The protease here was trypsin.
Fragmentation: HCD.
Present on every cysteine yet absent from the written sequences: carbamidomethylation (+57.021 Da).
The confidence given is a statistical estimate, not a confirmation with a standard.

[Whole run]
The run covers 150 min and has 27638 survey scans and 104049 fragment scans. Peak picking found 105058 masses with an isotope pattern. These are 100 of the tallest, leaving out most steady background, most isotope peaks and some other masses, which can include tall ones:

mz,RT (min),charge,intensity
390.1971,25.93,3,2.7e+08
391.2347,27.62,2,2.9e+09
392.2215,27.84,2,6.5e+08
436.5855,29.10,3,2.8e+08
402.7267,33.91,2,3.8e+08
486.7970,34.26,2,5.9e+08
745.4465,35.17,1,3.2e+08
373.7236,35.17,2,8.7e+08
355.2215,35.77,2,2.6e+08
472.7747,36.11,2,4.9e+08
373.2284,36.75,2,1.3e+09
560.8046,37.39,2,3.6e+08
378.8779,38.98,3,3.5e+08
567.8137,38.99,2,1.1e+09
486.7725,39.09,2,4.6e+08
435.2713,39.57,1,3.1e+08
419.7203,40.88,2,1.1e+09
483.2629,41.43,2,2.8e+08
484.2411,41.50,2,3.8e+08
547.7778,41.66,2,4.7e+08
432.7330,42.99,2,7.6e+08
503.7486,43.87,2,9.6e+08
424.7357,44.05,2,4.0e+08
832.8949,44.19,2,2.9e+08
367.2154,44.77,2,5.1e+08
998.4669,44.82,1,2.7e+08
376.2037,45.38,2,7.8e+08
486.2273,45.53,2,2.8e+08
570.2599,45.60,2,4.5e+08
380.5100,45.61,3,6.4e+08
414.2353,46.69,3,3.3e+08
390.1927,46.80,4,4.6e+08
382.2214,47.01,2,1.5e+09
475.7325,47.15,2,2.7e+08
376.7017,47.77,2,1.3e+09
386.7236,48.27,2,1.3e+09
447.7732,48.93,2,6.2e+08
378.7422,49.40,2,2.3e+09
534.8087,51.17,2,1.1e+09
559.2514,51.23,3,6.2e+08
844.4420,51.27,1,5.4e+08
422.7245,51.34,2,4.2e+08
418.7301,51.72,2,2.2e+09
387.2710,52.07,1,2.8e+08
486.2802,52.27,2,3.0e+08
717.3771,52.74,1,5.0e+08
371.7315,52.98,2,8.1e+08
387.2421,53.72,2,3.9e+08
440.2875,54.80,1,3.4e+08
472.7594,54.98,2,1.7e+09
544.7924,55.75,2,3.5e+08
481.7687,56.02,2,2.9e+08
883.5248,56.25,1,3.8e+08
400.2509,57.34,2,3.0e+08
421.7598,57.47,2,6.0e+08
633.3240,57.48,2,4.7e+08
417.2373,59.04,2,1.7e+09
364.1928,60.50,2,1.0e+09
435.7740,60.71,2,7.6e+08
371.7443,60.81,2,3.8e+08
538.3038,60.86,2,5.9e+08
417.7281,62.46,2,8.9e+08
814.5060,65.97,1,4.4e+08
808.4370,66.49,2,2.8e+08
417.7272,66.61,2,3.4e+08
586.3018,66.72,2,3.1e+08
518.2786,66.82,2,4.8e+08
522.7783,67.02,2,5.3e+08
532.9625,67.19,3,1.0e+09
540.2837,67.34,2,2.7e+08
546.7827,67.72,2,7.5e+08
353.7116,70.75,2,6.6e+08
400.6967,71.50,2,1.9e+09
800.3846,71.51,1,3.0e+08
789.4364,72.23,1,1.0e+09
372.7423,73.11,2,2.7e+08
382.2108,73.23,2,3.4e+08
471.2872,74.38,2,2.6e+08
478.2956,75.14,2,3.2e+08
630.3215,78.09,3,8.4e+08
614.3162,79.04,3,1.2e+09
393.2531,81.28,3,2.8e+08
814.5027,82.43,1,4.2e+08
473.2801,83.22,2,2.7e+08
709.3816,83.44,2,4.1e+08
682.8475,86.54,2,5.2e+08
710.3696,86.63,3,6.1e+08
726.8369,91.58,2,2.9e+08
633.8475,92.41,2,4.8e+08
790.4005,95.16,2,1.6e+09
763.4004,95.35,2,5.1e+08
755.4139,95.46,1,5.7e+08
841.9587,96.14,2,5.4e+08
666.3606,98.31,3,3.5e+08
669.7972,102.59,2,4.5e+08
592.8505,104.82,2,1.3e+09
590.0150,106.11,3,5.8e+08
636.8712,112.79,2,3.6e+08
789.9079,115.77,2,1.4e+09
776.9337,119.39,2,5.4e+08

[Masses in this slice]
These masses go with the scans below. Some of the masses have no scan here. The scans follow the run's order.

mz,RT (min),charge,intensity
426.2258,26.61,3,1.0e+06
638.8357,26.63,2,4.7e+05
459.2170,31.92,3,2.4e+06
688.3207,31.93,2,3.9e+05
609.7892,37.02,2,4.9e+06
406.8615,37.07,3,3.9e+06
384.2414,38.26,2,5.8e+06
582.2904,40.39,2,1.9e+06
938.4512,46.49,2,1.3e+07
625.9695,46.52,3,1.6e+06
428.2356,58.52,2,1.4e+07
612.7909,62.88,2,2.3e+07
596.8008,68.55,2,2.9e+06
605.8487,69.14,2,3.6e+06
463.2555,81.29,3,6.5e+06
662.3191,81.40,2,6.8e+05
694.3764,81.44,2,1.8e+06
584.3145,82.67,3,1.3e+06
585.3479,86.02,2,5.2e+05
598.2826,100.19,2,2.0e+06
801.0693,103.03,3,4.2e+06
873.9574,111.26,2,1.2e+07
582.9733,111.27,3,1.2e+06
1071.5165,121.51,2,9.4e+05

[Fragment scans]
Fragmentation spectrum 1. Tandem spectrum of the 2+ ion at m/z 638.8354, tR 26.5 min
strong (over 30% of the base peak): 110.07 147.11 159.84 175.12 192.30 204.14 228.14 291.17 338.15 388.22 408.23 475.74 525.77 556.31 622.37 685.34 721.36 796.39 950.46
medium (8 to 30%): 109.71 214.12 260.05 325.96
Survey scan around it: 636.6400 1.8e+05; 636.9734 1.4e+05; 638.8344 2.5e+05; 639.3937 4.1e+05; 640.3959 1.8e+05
Leading candidate: GAVVHQEPAPSGK
Confidence in the match: 0.99
Fragment matches: [(110.07, "H immonium"), (147.11, "y1"), (204.14, "y2"), (228.14, "b3"), (291.17, "y3"), (388.22, "y4"), (475.74, "y9 2+"), (556.31, "y6"), (685.34, "y7"), (721.36, "b7"), (796.39, "y8-NH3"), (950.46, "y9")]

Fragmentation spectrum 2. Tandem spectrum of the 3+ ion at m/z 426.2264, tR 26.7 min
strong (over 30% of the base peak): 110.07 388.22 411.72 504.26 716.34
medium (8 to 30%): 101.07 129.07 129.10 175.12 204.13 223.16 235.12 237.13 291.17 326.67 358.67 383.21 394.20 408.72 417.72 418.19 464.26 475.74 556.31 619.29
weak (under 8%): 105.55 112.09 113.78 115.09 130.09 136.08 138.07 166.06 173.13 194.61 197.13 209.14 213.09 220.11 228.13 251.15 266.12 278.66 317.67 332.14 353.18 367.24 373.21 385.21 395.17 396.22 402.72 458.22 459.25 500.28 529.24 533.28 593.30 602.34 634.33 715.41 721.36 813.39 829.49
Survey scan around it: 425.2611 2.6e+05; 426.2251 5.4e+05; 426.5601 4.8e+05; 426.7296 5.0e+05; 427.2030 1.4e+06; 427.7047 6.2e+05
Same neutral mass as scan 1, at another charge and at about the same time. The peaks in common include scan 1's b3, b7, y2, y3, y4, y6 and y9 2+.
Leading candidate: GAVVHQEPAPSGK
Confidence in the match: 0.99
Fragment matches: [(101.07, "a2"), (110.07, "H immonium"), (129.07, "b2"), (129.10, "y1-H2O"), (130.09, "y1-NH3"), (194.61, "y4 2+"), (204.13, "y2"), (228.13, "b3"), (278.66, "y6 2+"), (291.17, "y3"), (388.22, "y4"), (395.17, "HQE internal"), (459.25, "y5"), (464.26, "b5"), (475.74, "y9 2+"), (556.31, "y6"), (721.36, "b7")]

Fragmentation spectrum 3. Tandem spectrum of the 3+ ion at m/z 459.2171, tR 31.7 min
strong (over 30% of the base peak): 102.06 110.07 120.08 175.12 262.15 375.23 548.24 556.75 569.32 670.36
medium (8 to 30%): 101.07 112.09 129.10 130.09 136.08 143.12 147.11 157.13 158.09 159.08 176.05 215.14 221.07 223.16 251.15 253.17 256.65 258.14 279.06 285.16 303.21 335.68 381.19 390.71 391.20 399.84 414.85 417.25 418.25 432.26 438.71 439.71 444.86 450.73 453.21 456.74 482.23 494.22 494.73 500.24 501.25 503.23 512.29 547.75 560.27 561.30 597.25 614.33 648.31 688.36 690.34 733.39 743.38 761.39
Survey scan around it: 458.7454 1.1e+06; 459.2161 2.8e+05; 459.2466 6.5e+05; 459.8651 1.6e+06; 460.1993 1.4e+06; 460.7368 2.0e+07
Leading candidate: QELEDAEEERK
Confidence in the match: 0.99
Fragment matches: [(101.07, "a1"), (102.06, "E immonium"), (112.09, "R-NH3 immonium"), (129.10, "y1-H2O"), (130.09, "y1-NH3"), (147.11, "y1"), (303.21, "y2"), (381.19, "y6 2+"), (432.26, "y3"), (438.71, "y7 2+"), (453.21, "precursor-H2O 3+"), (482.23, "b4-H2O"), (494.22, "y8-H2O 2+"), (500.24, "b4"), (503.23, "y8 2+"), (561.30, "y4"), (597.25, "b5-H2O"), (690.34, "y5"), (743.38, "y6-H2O"), (761.39, "y6")]

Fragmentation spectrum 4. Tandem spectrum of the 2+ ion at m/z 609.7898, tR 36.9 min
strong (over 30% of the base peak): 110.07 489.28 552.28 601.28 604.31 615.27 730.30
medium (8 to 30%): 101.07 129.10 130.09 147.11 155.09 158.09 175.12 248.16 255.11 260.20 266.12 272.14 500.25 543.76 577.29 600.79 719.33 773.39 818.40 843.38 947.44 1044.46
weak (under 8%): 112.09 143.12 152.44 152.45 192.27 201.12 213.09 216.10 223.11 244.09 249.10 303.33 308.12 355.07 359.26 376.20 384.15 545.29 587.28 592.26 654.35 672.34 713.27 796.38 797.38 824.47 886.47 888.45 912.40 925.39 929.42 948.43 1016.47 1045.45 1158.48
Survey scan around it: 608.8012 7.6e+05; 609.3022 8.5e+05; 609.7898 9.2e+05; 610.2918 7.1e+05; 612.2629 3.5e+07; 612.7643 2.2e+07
Leading candidate: DREVDDLSNR
Confidence in the match: 0.99
Fragment matches: [(112.09, "R-NH3 immonium"), (158.09, "y1-NH3"), (175.12, "y1"), (201.12, "LS internal"), (255.11, "b2-NH3"), (272.14, "b2"), (376.20, "y3"), (384.15, "b3-NH3"), (489.28, "y4"), (500.25, "b4"), (543.76, "y9-NH3 2+"), (552.28, "y9 2+"), (587.28, "y5-NH3"), (600.79, "precursor-H2O 2+"), (601.28, "precursor-NH3 2+"), (604.31, "y5"), (615.27, "b5"), (713.27, "b6-NH3"), (719.33, "y6"), (730.30, "b6"), (818.40, "y7"), (843.38, "b7"), (912.40, "b8-H2O"), (947.44, "y8"), (1016.47, "a9"), (1044.46, "b9")]

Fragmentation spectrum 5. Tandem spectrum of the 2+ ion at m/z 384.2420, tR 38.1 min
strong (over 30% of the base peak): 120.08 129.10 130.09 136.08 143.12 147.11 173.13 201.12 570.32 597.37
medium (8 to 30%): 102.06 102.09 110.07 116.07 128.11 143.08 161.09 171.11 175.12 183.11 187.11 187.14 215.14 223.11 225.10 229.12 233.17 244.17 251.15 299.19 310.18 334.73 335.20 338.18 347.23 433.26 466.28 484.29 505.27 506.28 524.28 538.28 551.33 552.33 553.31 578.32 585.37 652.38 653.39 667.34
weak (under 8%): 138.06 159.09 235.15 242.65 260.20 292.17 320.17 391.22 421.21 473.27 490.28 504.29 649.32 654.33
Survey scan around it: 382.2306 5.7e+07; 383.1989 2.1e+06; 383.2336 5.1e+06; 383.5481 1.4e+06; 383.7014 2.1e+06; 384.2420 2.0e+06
Leading candidate: GILHSIK
Confidence in the match: 0.85
Fragment matches: [(110.07, "H immonium"), (129.10, "y1-H2O"), (130.09, "y1-NH3"), (143.12, "a2"), (147.11, "y1"), (171.11, "b2"), (242.65, "y4 2+"), (260.20, "y2"), (299.19, "y5 2+"), (320.17, "LHS-H2O internal"), (338.18, "LHS internal"), (347.23, "y3"), (466.28, "y4-H2O"), (484.29, "y4"), (490.28, "b5-H2O"), (597.37, "y5")]

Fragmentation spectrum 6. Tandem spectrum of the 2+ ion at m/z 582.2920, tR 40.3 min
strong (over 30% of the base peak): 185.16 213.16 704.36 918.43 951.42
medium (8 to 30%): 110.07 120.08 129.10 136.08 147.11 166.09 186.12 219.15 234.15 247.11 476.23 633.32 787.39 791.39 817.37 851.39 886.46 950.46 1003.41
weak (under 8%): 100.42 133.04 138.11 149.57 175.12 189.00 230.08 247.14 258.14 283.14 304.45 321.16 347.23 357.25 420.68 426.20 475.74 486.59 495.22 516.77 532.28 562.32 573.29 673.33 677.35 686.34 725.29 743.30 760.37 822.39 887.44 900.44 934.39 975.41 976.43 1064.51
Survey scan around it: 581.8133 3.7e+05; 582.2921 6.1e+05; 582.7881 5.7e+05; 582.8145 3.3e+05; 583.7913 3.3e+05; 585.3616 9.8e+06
Leading candidate: not identified

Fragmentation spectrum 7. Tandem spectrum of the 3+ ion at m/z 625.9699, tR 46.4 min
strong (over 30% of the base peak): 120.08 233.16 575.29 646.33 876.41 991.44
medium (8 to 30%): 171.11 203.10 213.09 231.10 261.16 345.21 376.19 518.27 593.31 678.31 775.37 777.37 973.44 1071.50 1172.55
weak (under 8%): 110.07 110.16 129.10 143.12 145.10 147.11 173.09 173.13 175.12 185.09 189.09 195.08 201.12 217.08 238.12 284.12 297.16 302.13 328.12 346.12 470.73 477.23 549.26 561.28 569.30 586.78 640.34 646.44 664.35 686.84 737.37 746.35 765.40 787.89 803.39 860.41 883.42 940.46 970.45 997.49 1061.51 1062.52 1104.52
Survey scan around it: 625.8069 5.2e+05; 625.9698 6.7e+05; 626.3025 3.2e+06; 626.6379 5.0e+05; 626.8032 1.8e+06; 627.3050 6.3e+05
Leading candidate: (+42.01)-STATTTVTTSDQASHPTK
Confidence in the match: 0.99
Fragment matches: [(110.07, "H immonium"), (129.10, "y1-H2O"), (147.11, "y1"), (203.10, "a2"), (213.09, "b2-H2O"), (231.10, "b2"), (284.12, "b3-H2O"), (302.13, "b3"), (345.21, "y3"), (376.19, "y7-NH3 2+"), (569.30, "y5"), (586.78, "y11 2+"), (640.34, "y6"), (686.84, "y13 2+"), (737.37, "y14 2+"), (787.89, "y15 2+"), (883.42, "y8"), (970.45, "y9"), (1071.50, "y10"), (1172.55, "y11")]

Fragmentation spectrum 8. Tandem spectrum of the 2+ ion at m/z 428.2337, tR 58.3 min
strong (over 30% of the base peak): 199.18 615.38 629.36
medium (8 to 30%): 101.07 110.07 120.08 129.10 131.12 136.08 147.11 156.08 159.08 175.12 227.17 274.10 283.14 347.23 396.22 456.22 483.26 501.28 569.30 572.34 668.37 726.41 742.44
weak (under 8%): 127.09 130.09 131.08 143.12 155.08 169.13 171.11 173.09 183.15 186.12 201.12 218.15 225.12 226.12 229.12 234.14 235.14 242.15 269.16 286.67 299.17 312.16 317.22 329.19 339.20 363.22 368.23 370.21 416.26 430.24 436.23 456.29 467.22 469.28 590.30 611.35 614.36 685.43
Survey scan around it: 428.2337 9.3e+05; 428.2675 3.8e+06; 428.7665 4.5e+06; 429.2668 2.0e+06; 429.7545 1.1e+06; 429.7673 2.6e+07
Leading candidate: TGDLVTIH
Confidence in the match: 0.85
Fragment matches: [(110.07, "H immonium"), (131.08, "a2"), (156.08, "y1"), (159.08, "b2"), (235.14, "y4 2+"), (269.16, "y2"), (274.10, "b3"), (370.21, "y3"), (469.28, "y4"), (569.30, "b6-H2O")]

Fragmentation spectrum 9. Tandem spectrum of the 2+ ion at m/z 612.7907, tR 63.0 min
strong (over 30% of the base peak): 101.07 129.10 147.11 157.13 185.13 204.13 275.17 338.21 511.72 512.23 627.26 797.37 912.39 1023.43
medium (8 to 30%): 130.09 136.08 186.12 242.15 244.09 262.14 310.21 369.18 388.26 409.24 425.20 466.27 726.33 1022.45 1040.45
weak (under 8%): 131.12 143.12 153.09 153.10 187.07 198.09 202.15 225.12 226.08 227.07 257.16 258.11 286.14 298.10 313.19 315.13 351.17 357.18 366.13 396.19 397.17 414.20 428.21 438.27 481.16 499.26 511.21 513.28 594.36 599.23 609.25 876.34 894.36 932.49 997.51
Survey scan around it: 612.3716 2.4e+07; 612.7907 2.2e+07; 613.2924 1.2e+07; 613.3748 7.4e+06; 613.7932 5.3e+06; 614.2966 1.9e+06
Leading candidate: ALQDAVDSYDK
Confidence in the match: 0.99
Fragment matches: [(101.07, "Q immonium"), (129.10, "y1-H2O"), (130.09, "y1-NH3"), (136.08, "Y immonium"), (147.11, "y1"), (157.13, "a2"), (185.13, "b2"), (187.07, "DA internal"), (242.15, "LQ internal"), (244.09, "QD internal"), (262.14, "y2"), (286.14, "DAV internal"), (313.19, "b3"), (315.13, "QDA internal"), (357.18, "LQD internal"), (366.13, "DSY internal"), (425.20, "y3"), (428.21, "b4"), (481.16, "DSYD internal"), (511.72, "y9-H2O 2+"), (512.23, "y4"), (609.25, "y5-H2O"), (627.26, "y5"), (726.33, "y6"), (797.37, "y7"), (912.39, "y8"), (1022.45, "y9-H2O"), (1023.43, "y9-NH3"), (1040.45, "y9")]

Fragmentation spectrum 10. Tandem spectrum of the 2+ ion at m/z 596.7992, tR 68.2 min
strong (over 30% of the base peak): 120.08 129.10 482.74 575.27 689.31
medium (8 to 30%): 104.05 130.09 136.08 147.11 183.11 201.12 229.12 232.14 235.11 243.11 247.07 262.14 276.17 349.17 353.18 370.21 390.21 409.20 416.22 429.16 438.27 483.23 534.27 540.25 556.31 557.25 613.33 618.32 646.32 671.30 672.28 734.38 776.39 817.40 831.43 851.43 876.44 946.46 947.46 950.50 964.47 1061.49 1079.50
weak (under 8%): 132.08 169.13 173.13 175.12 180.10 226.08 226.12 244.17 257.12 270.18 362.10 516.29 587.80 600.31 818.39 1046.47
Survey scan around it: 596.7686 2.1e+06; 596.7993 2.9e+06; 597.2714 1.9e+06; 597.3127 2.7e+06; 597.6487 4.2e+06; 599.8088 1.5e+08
Leading candidate: LDFKNPESDK
Confidence in the match: 0.99
Fragment matches: [(120.08, "F immonium"), (129.10, "y1-H2O"), (130.09, "y1-NH3"), (147.11, "y1"), (201.12, "a2"), (229.12, "b2"), (262.14, "y2"), (276.17, "FK internal"), (349.17, "y3"), (390.21, "FKN internal"), (409.20, "y7 2+"), (429.16, "PESD internal"), (482.74, "y8 2+"), (540.25, "y9 2+"), (575.27, "y5"), (600.31, "b5-H2O"), (618.32, "b5"), (671.30, "y6-H2O"), (672.28, "y6-NH3"), (689.31, "y6"), (817.40, "y7"), (946.46, "y8-H2O"), (947.46, "y8-H2O M+1"), (964.47, "y8"), (1061.49, "y9-H2O"), (1079.50, "y9")]

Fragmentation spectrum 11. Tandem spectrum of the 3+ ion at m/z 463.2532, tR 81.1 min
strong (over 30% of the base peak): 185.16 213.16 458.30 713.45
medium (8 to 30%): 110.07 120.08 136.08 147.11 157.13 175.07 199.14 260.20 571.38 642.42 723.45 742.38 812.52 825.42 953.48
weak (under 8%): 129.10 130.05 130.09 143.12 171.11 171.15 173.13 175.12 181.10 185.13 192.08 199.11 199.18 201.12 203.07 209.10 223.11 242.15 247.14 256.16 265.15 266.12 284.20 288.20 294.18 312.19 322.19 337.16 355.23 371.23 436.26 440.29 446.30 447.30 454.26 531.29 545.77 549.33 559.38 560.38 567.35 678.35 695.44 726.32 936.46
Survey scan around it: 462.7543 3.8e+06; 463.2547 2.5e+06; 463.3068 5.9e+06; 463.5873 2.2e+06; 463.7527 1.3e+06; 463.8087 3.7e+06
Leading candidate: ILAHQFFNELR
Confidence in the match: 0.90
Fragment matches: [(110.07, "H immonium"), (120.08, "F immonium"), (175.12, "y1"), (199.18, "a2"), (288.20, "y2"), (531.29, "y4"), (545.77, "y8 2+"), (678.35, "y5"), (825.42, "y6"), (936.46, "y7-NH3"), (953.48, "y7")]

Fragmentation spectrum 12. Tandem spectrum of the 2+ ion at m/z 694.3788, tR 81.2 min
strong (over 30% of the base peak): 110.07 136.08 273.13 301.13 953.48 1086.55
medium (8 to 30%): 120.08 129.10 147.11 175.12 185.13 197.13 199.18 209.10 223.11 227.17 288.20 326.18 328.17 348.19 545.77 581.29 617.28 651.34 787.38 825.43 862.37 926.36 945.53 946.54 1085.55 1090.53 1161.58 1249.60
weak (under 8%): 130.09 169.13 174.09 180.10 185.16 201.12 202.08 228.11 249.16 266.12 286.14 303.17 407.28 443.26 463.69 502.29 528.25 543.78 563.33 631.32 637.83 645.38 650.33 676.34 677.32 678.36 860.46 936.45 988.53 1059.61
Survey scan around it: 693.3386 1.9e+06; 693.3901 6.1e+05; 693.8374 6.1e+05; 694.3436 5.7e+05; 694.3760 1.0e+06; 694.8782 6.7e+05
The same neutral mass as scan 11, in a different charge state and at about the same time. Recurring here: scan 11's y1, y2, y5, y6, y7 and y8 2+.
Leading candidate: ILAHQFFNELR
Confidence in the match: 0.99
Fragment matches: [(110.07, "H immonium"), (120.08, "F immonium"), (175.12, "y1"), (199.18, "a2"), (227.17, "b2"), (288.20, "y2"), (545.77, "y8 2+"), (563.33, "b5"), (581.29, "y9 2+"), (637.83, "y10 2+"), (678.36, "y5"), (825.43, "y6"), (936.45, "y7-NH3"), (953.48, "y7"), (1090.53, "y8"), (1161.58, "y9")]

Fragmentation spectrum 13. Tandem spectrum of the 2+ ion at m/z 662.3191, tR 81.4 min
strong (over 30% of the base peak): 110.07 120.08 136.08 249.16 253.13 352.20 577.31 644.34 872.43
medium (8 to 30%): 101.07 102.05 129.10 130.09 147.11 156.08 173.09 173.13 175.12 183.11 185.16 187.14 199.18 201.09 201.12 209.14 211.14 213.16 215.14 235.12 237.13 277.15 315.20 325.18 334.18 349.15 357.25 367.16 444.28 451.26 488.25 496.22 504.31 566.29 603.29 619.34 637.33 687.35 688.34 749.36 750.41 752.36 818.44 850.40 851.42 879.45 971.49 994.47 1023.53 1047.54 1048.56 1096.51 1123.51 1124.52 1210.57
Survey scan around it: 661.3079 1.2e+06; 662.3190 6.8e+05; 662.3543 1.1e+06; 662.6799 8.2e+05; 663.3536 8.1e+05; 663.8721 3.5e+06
Leading candidate: LSEDEIALYDR
Confidence in the match: 0.90
Fragment matches: [(102.05, "E immonium"), (136.08, "Y immonium"), (173.13, "a2"), (175.12, "y1"), (183.11, "b2-H2O"), (201.12, "b2"), (566.29, "y4"), (637.33, "y5"), (750.41, "y6"), (879.45, "y7"), (994.47, "y8"), (1123.51, "y9"), (1124.52, "y9 M+1"), (1210.57, "y10")]

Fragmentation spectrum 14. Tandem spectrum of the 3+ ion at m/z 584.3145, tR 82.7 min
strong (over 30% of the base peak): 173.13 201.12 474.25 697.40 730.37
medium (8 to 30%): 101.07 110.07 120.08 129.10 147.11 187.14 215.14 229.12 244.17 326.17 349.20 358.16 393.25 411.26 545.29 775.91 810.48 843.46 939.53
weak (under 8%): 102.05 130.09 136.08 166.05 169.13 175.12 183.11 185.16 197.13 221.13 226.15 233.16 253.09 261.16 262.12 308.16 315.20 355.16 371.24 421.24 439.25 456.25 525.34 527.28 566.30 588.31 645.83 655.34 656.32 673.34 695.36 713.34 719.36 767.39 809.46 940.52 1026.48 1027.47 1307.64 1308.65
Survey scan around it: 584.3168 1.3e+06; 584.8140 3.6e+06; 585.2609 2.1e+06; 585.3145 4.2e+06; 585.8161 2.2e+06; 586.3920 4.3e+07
Leading candidate: TVLFDTHQHFPLAPK
Confidence in the match: 0.99
Fragment matches: [(101.07, "Q immonium"), (110.07, "H immonium"), (120.08, "F immonium"), (129.10, "y1-H2O"), (130.09, "y1-NH3"), (147.11, "y1"), (173.13, "a2"), (183.11, "b2-H2O"), (201.12, "b2"), (226.15, "y2-H2O"), (244.17, "y2"), (315.20, "y3"), (411.26, "y4-NH3"), (525.34, "y5"), (588.31, "y10 2+"), (645.83, "y11 2+"), (719.36, "y12 2+"), (767.39, "y13-NH3 2+"), (775.91, "y13 2+"), (809.46, "y7")]
Likely co-fragmented peptide: DIELPTQPVR (2+), giving y1 175.12, b2 229.12, b3 358.16, y3 371.24, y6 697.40, y7 810.48, y8 939.53

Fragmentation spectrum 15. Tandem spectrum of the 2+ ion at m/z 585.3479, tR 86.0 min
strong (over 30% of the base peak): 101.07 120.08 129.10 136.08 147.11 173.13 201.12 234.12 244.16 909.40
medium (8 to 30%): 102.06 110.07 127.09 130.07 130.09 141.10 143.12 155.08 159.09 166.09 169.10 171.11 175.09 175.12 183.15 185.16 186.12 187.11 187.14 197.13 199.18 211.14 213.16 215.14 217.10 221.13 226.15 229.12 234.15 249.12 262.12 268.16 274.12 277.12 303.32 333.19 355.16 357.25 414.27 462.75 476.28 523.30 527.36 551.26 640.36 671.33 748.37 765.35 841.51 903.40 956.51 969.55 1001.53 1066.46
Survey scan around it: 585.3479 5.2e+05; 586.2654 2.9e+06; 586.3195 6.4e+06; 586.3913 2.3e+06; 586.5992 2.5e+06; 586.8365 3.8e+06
Leading candidate: SLQNSLIGLPK
Confidence in the match: 0.99
Fragment matches: [(101.07, "Q immonium"), (129.10, "y1-H2O"), (130.09, "y1-NH3"), (147.11, "y1"), (173.13, "a2"), (201.12, "b2"), (226.15, "y2-H2O"), (244.16, "y2"), (268.16, "GLP internal"), (357.25, "y3"), (414.27, "y4"), (476.28, "y9-H2O 2+"), (527.36, "y5")]

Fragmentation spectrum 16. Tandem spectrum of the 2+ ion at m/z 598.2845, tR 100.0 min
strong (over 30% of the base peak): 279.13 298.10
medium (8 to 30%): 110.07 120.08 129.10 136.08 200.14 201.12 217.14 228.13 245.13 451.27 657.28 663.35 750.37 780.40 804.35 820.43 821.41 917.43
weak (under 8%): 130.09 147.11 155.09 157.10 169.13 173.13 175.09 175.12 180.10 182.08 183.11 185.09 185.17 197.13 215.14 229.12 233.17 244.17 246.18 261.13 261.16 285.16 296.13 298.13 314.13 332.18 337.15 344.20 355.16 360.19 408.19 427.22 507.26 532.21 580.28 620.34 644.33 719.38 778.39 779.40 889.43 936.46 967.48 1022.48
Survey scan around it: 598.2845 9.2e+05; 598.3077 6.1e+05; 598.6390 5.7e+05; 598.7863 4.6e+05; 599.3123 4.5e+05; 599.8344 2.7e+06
Leading candidate: HCPYVFIPY
Confidence in the match: 0.98
Fragment matches: [(110.07, "H immonium"), (120.08, "F immonium"), (136.08, "Y immonium"), (182.08, "y1"), (279.13, "y2"), (298.10, "b2"), (360.19, "PYV internal"), (507.26, "PYVF internal"), (620.34, "PYVFI internal"), (657.28, "b5"), (804.35, "b6"), (889.43, "a7"), (917.43, "b7")]

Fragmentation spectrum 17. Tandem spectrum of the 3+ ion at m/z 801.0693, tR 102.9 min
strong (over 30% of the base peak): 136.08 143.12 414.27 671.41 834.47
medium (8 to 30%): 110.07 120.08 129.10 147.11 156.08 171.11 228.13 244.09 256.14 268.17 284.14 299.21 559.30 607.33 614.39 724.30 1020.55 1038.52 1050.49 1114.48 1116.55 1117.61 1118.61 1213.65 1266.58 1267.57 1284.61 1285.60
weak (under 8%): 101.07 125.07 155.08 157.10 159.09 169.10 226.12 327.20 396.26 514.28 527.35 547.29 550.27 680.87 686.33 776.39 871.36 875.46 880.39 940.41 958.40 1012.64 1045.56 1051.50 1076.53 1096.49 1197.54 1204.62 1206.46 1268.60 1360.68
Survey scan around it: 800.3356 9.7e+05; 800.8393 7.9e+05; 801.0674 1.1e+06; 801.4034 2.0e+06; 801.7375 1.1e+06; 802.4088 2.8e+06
Leading candidate: AVGVGAQHSQDFSPWYGSIPGLK
Confidence in the match: 0.99
Fragment matches: [(101.07, "Q immonium"), (110.07, "H immonium"), (120.08, "F immonium"), (129.10, "y1-H2O"), (136.08, "Y immonium"), (143.12, "a2"), (147.11, "y1"), (155.08, "PG internal"), (157.10, "VG internal"), (159.09, "W immonium"), (171.11, "b2"), (228.13, "b3"), (244.09, "QD internal"), (256.14, "PW-CO internal"), (268.17, "IPG internal"), (284.14, "PW internal"), (299.21, "y3-H2O"), (327.20, "b4"), (396.26, "y4-H2O"), (414.27, "y4"), (527.35, "y5"), (559.30, "y10 2+"), (614.39, "y6"), (671.41, "y7"), (834.47, "y8"), (1020.55, "y9"), (1050.49, "b11"), (1117.61, "y10"), (1118.61, "y10 M+1"), (1197.54, "b12"), (1204.62, "y11"), (1266.58, "b13-H2O"), (1267.57, "b13-NH3"), (1284.61, "b13")]

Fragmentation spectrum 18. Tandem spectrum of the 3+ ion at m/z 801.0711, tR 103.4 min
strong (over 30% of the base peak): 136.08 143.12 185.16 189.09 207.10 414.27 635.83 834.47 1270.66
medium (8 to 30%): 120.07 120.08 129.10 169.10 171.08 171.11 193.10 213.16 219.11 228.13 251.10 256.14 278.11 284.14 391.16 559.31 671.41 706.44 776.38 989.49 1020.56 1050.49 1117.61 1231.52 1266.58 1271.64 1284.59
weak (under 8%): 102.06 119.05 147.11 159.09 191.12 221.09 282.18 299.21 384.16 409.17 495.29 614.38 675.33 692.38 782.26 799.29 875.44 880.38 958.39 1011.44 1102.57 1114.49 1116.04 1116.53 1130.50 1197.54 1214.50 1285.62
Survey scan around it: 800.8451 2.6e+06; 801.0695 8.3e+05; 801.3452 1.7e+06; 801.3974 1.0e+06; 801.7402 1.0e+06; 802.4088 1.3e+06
The same precursor as scan 17. Recurring here: scan 17's y1, y4, y6, y7, y8, y9, y10 and y10 2+.
Leading candidate: AVGVGAQHSQDFSPWYGSIPGLK
Confidence in the match: 0.99
Fragment matches: [(120.08, "F immonium"), (129.10, "y1-H2O"), (136.08, "Y immonium"), (143.12, "a2"), (147.11, "y1"), (159.09, "W immonium"), (171.11, "b2"), (193.10, "YG-CO internal"), (221.09, "YG internal"), (228.13, "b3"), (256.14, "PW-CO internal"), (284.14, "PW internal"), (299.21, "y3-H2O"), (391.16, "QDF internal"), (414.27, "y4"), (559.31, "y10 2+"), (614.38, "y6"), (671.41, "y7"), (834.47, "y8"), (1020.56, "y9"), (1050.49, "b11"), (1116.04, "y21 2+"), (1117.61, "y10"), (1197.54, "b12"), (1266.58, "b13-H2O"), (1284.59, "b13")]

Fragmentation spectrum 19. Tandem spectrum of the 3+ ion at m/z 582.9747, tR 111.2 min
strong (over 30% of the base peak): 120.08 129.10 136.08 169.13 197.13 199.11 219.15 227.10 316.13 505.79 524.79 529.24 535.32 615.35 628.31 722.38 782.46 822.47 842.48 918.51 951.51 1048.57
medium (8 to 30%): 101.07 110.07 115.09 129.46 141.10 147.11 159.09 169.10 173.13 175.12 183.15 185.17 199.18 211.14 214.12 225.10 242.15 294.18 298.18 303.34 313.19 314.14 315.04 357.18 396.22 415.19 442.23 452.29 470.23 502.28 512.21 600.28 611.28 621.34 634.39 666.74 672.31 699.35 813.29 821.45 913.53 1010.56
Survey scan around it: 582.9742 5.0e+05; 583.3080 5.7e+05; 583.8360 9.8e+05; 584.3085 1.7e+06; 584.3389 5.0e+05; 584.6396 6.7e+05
Leading candidate: WEVNVAPESTVLQFK
Confidence in the match: 0.99
Fragment matches: [(101.07, "Q immonium"), (120.08, "F immonium"), (129.10, "y1-H2O"), (147.11, "y1"), (159.09, "W immonium"), (294.18, "y2"), (313.19, "VNV internal"), (314.14, "PES internal"), (316.13, "b2"), (415.19, "b3"), (442.23, "EVNV internal"), (512.21, "b4-NH3"), (524.79, "y9 2+"), (529.24, "b4"), (535.32, "y4"), (611.28, "b5-NH3"), (628.31, "b5"), (634.39, "y5"), (699.35, "b6"), (822.47, "y7"), (951.51, "y8"), (1048.57, "y9")]

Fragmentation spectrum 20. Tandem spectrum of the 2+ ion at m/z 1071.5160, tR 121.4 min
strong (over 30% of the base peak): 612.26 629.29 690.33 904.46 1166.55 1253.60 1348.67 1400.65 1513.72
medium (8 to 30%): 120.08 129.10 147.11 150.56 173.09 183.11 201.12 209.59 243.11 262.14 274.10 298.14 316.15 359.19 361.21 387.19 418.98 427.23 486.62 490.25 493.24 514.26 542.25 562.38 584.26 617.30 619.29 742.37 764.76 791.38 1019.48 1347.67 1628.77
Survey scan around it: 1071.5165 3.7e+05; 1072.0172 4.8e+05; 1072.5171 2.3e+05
Leading candidate: ISDAQNLFSFDLTAEEVDK
Confidence in the match: 0.99
Fragment matches: [(120.08, "F immonium"), (129.10, "y1-H2O"), (147.11, "y1"), (173.09, "TA internal"), (183.11, "b2-H2O"), (201.12, "b2"), (243.11, "QN internal"), (262.14, "y2"), (274.10, "SDA internal"), (298.14, "b3-H2O"), (316.15, "b3"), (359.19, "a4"), (361.21, "y3"), (387.19, "b4"), (427.23, "AQNL internal"), (490.25, "y4"), (612.26, "b6-NH3"), (619.29, "y5"), (629.29, "b6"), (690.33, "y6"), (742.37, "b7"), (791.38, "y7"), (904.46, "y8"), (1019.48, "y9"), (1166.55, "y10"), (1253.60, "y11"), (1400.65, "y12"), (1513.72, "y13")]

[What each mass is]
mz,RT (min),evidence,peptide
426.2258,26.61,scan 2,GAVVHQEPAPSGK
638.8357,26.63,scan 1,GAVVHQEPAPSGK
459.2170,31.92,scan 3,QELEDAEEERK
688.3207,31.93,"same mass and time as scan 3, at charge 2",QELEDAEEERK
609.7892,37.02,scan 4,DREVDDLSNR
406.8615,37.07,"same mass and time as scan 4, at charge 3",DREVDDLSNR
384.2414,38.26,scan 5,GILHSIK
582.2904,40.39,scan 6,not assigned
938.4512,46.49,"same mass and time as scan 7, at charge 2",(+42.01)-STATTTVTTSDQASHPTK
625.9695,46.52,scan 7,(+42.01)-STATTTVTTSDQASHPTK
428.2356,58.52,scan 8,TGDLVTIH
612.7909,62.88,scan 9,ALQDAVDSYDK
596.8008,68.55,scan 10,LDFKNPESDK
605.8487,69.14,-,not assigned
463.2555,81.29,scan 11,ILAHQFFNELR
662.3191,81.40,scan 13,LSEDEIALYDR
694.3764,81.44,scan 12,ILAHQFFNELR
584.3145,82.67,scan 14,TVLFDTHQHFPLAPK
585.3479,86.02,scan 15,SLQNSLIGLPK
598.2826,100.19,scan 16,HCPYVFIPY
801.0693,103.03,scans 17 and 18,AVGVGAQHSQDFSPWYGSIPGLK
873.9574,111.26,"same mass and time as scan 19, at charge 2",WEVNVAPESTVLQFK
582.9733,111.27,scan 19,WEVNVAPESTVLQFK
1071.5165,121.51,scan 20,ISDAQNLFSFDLTAEEVDK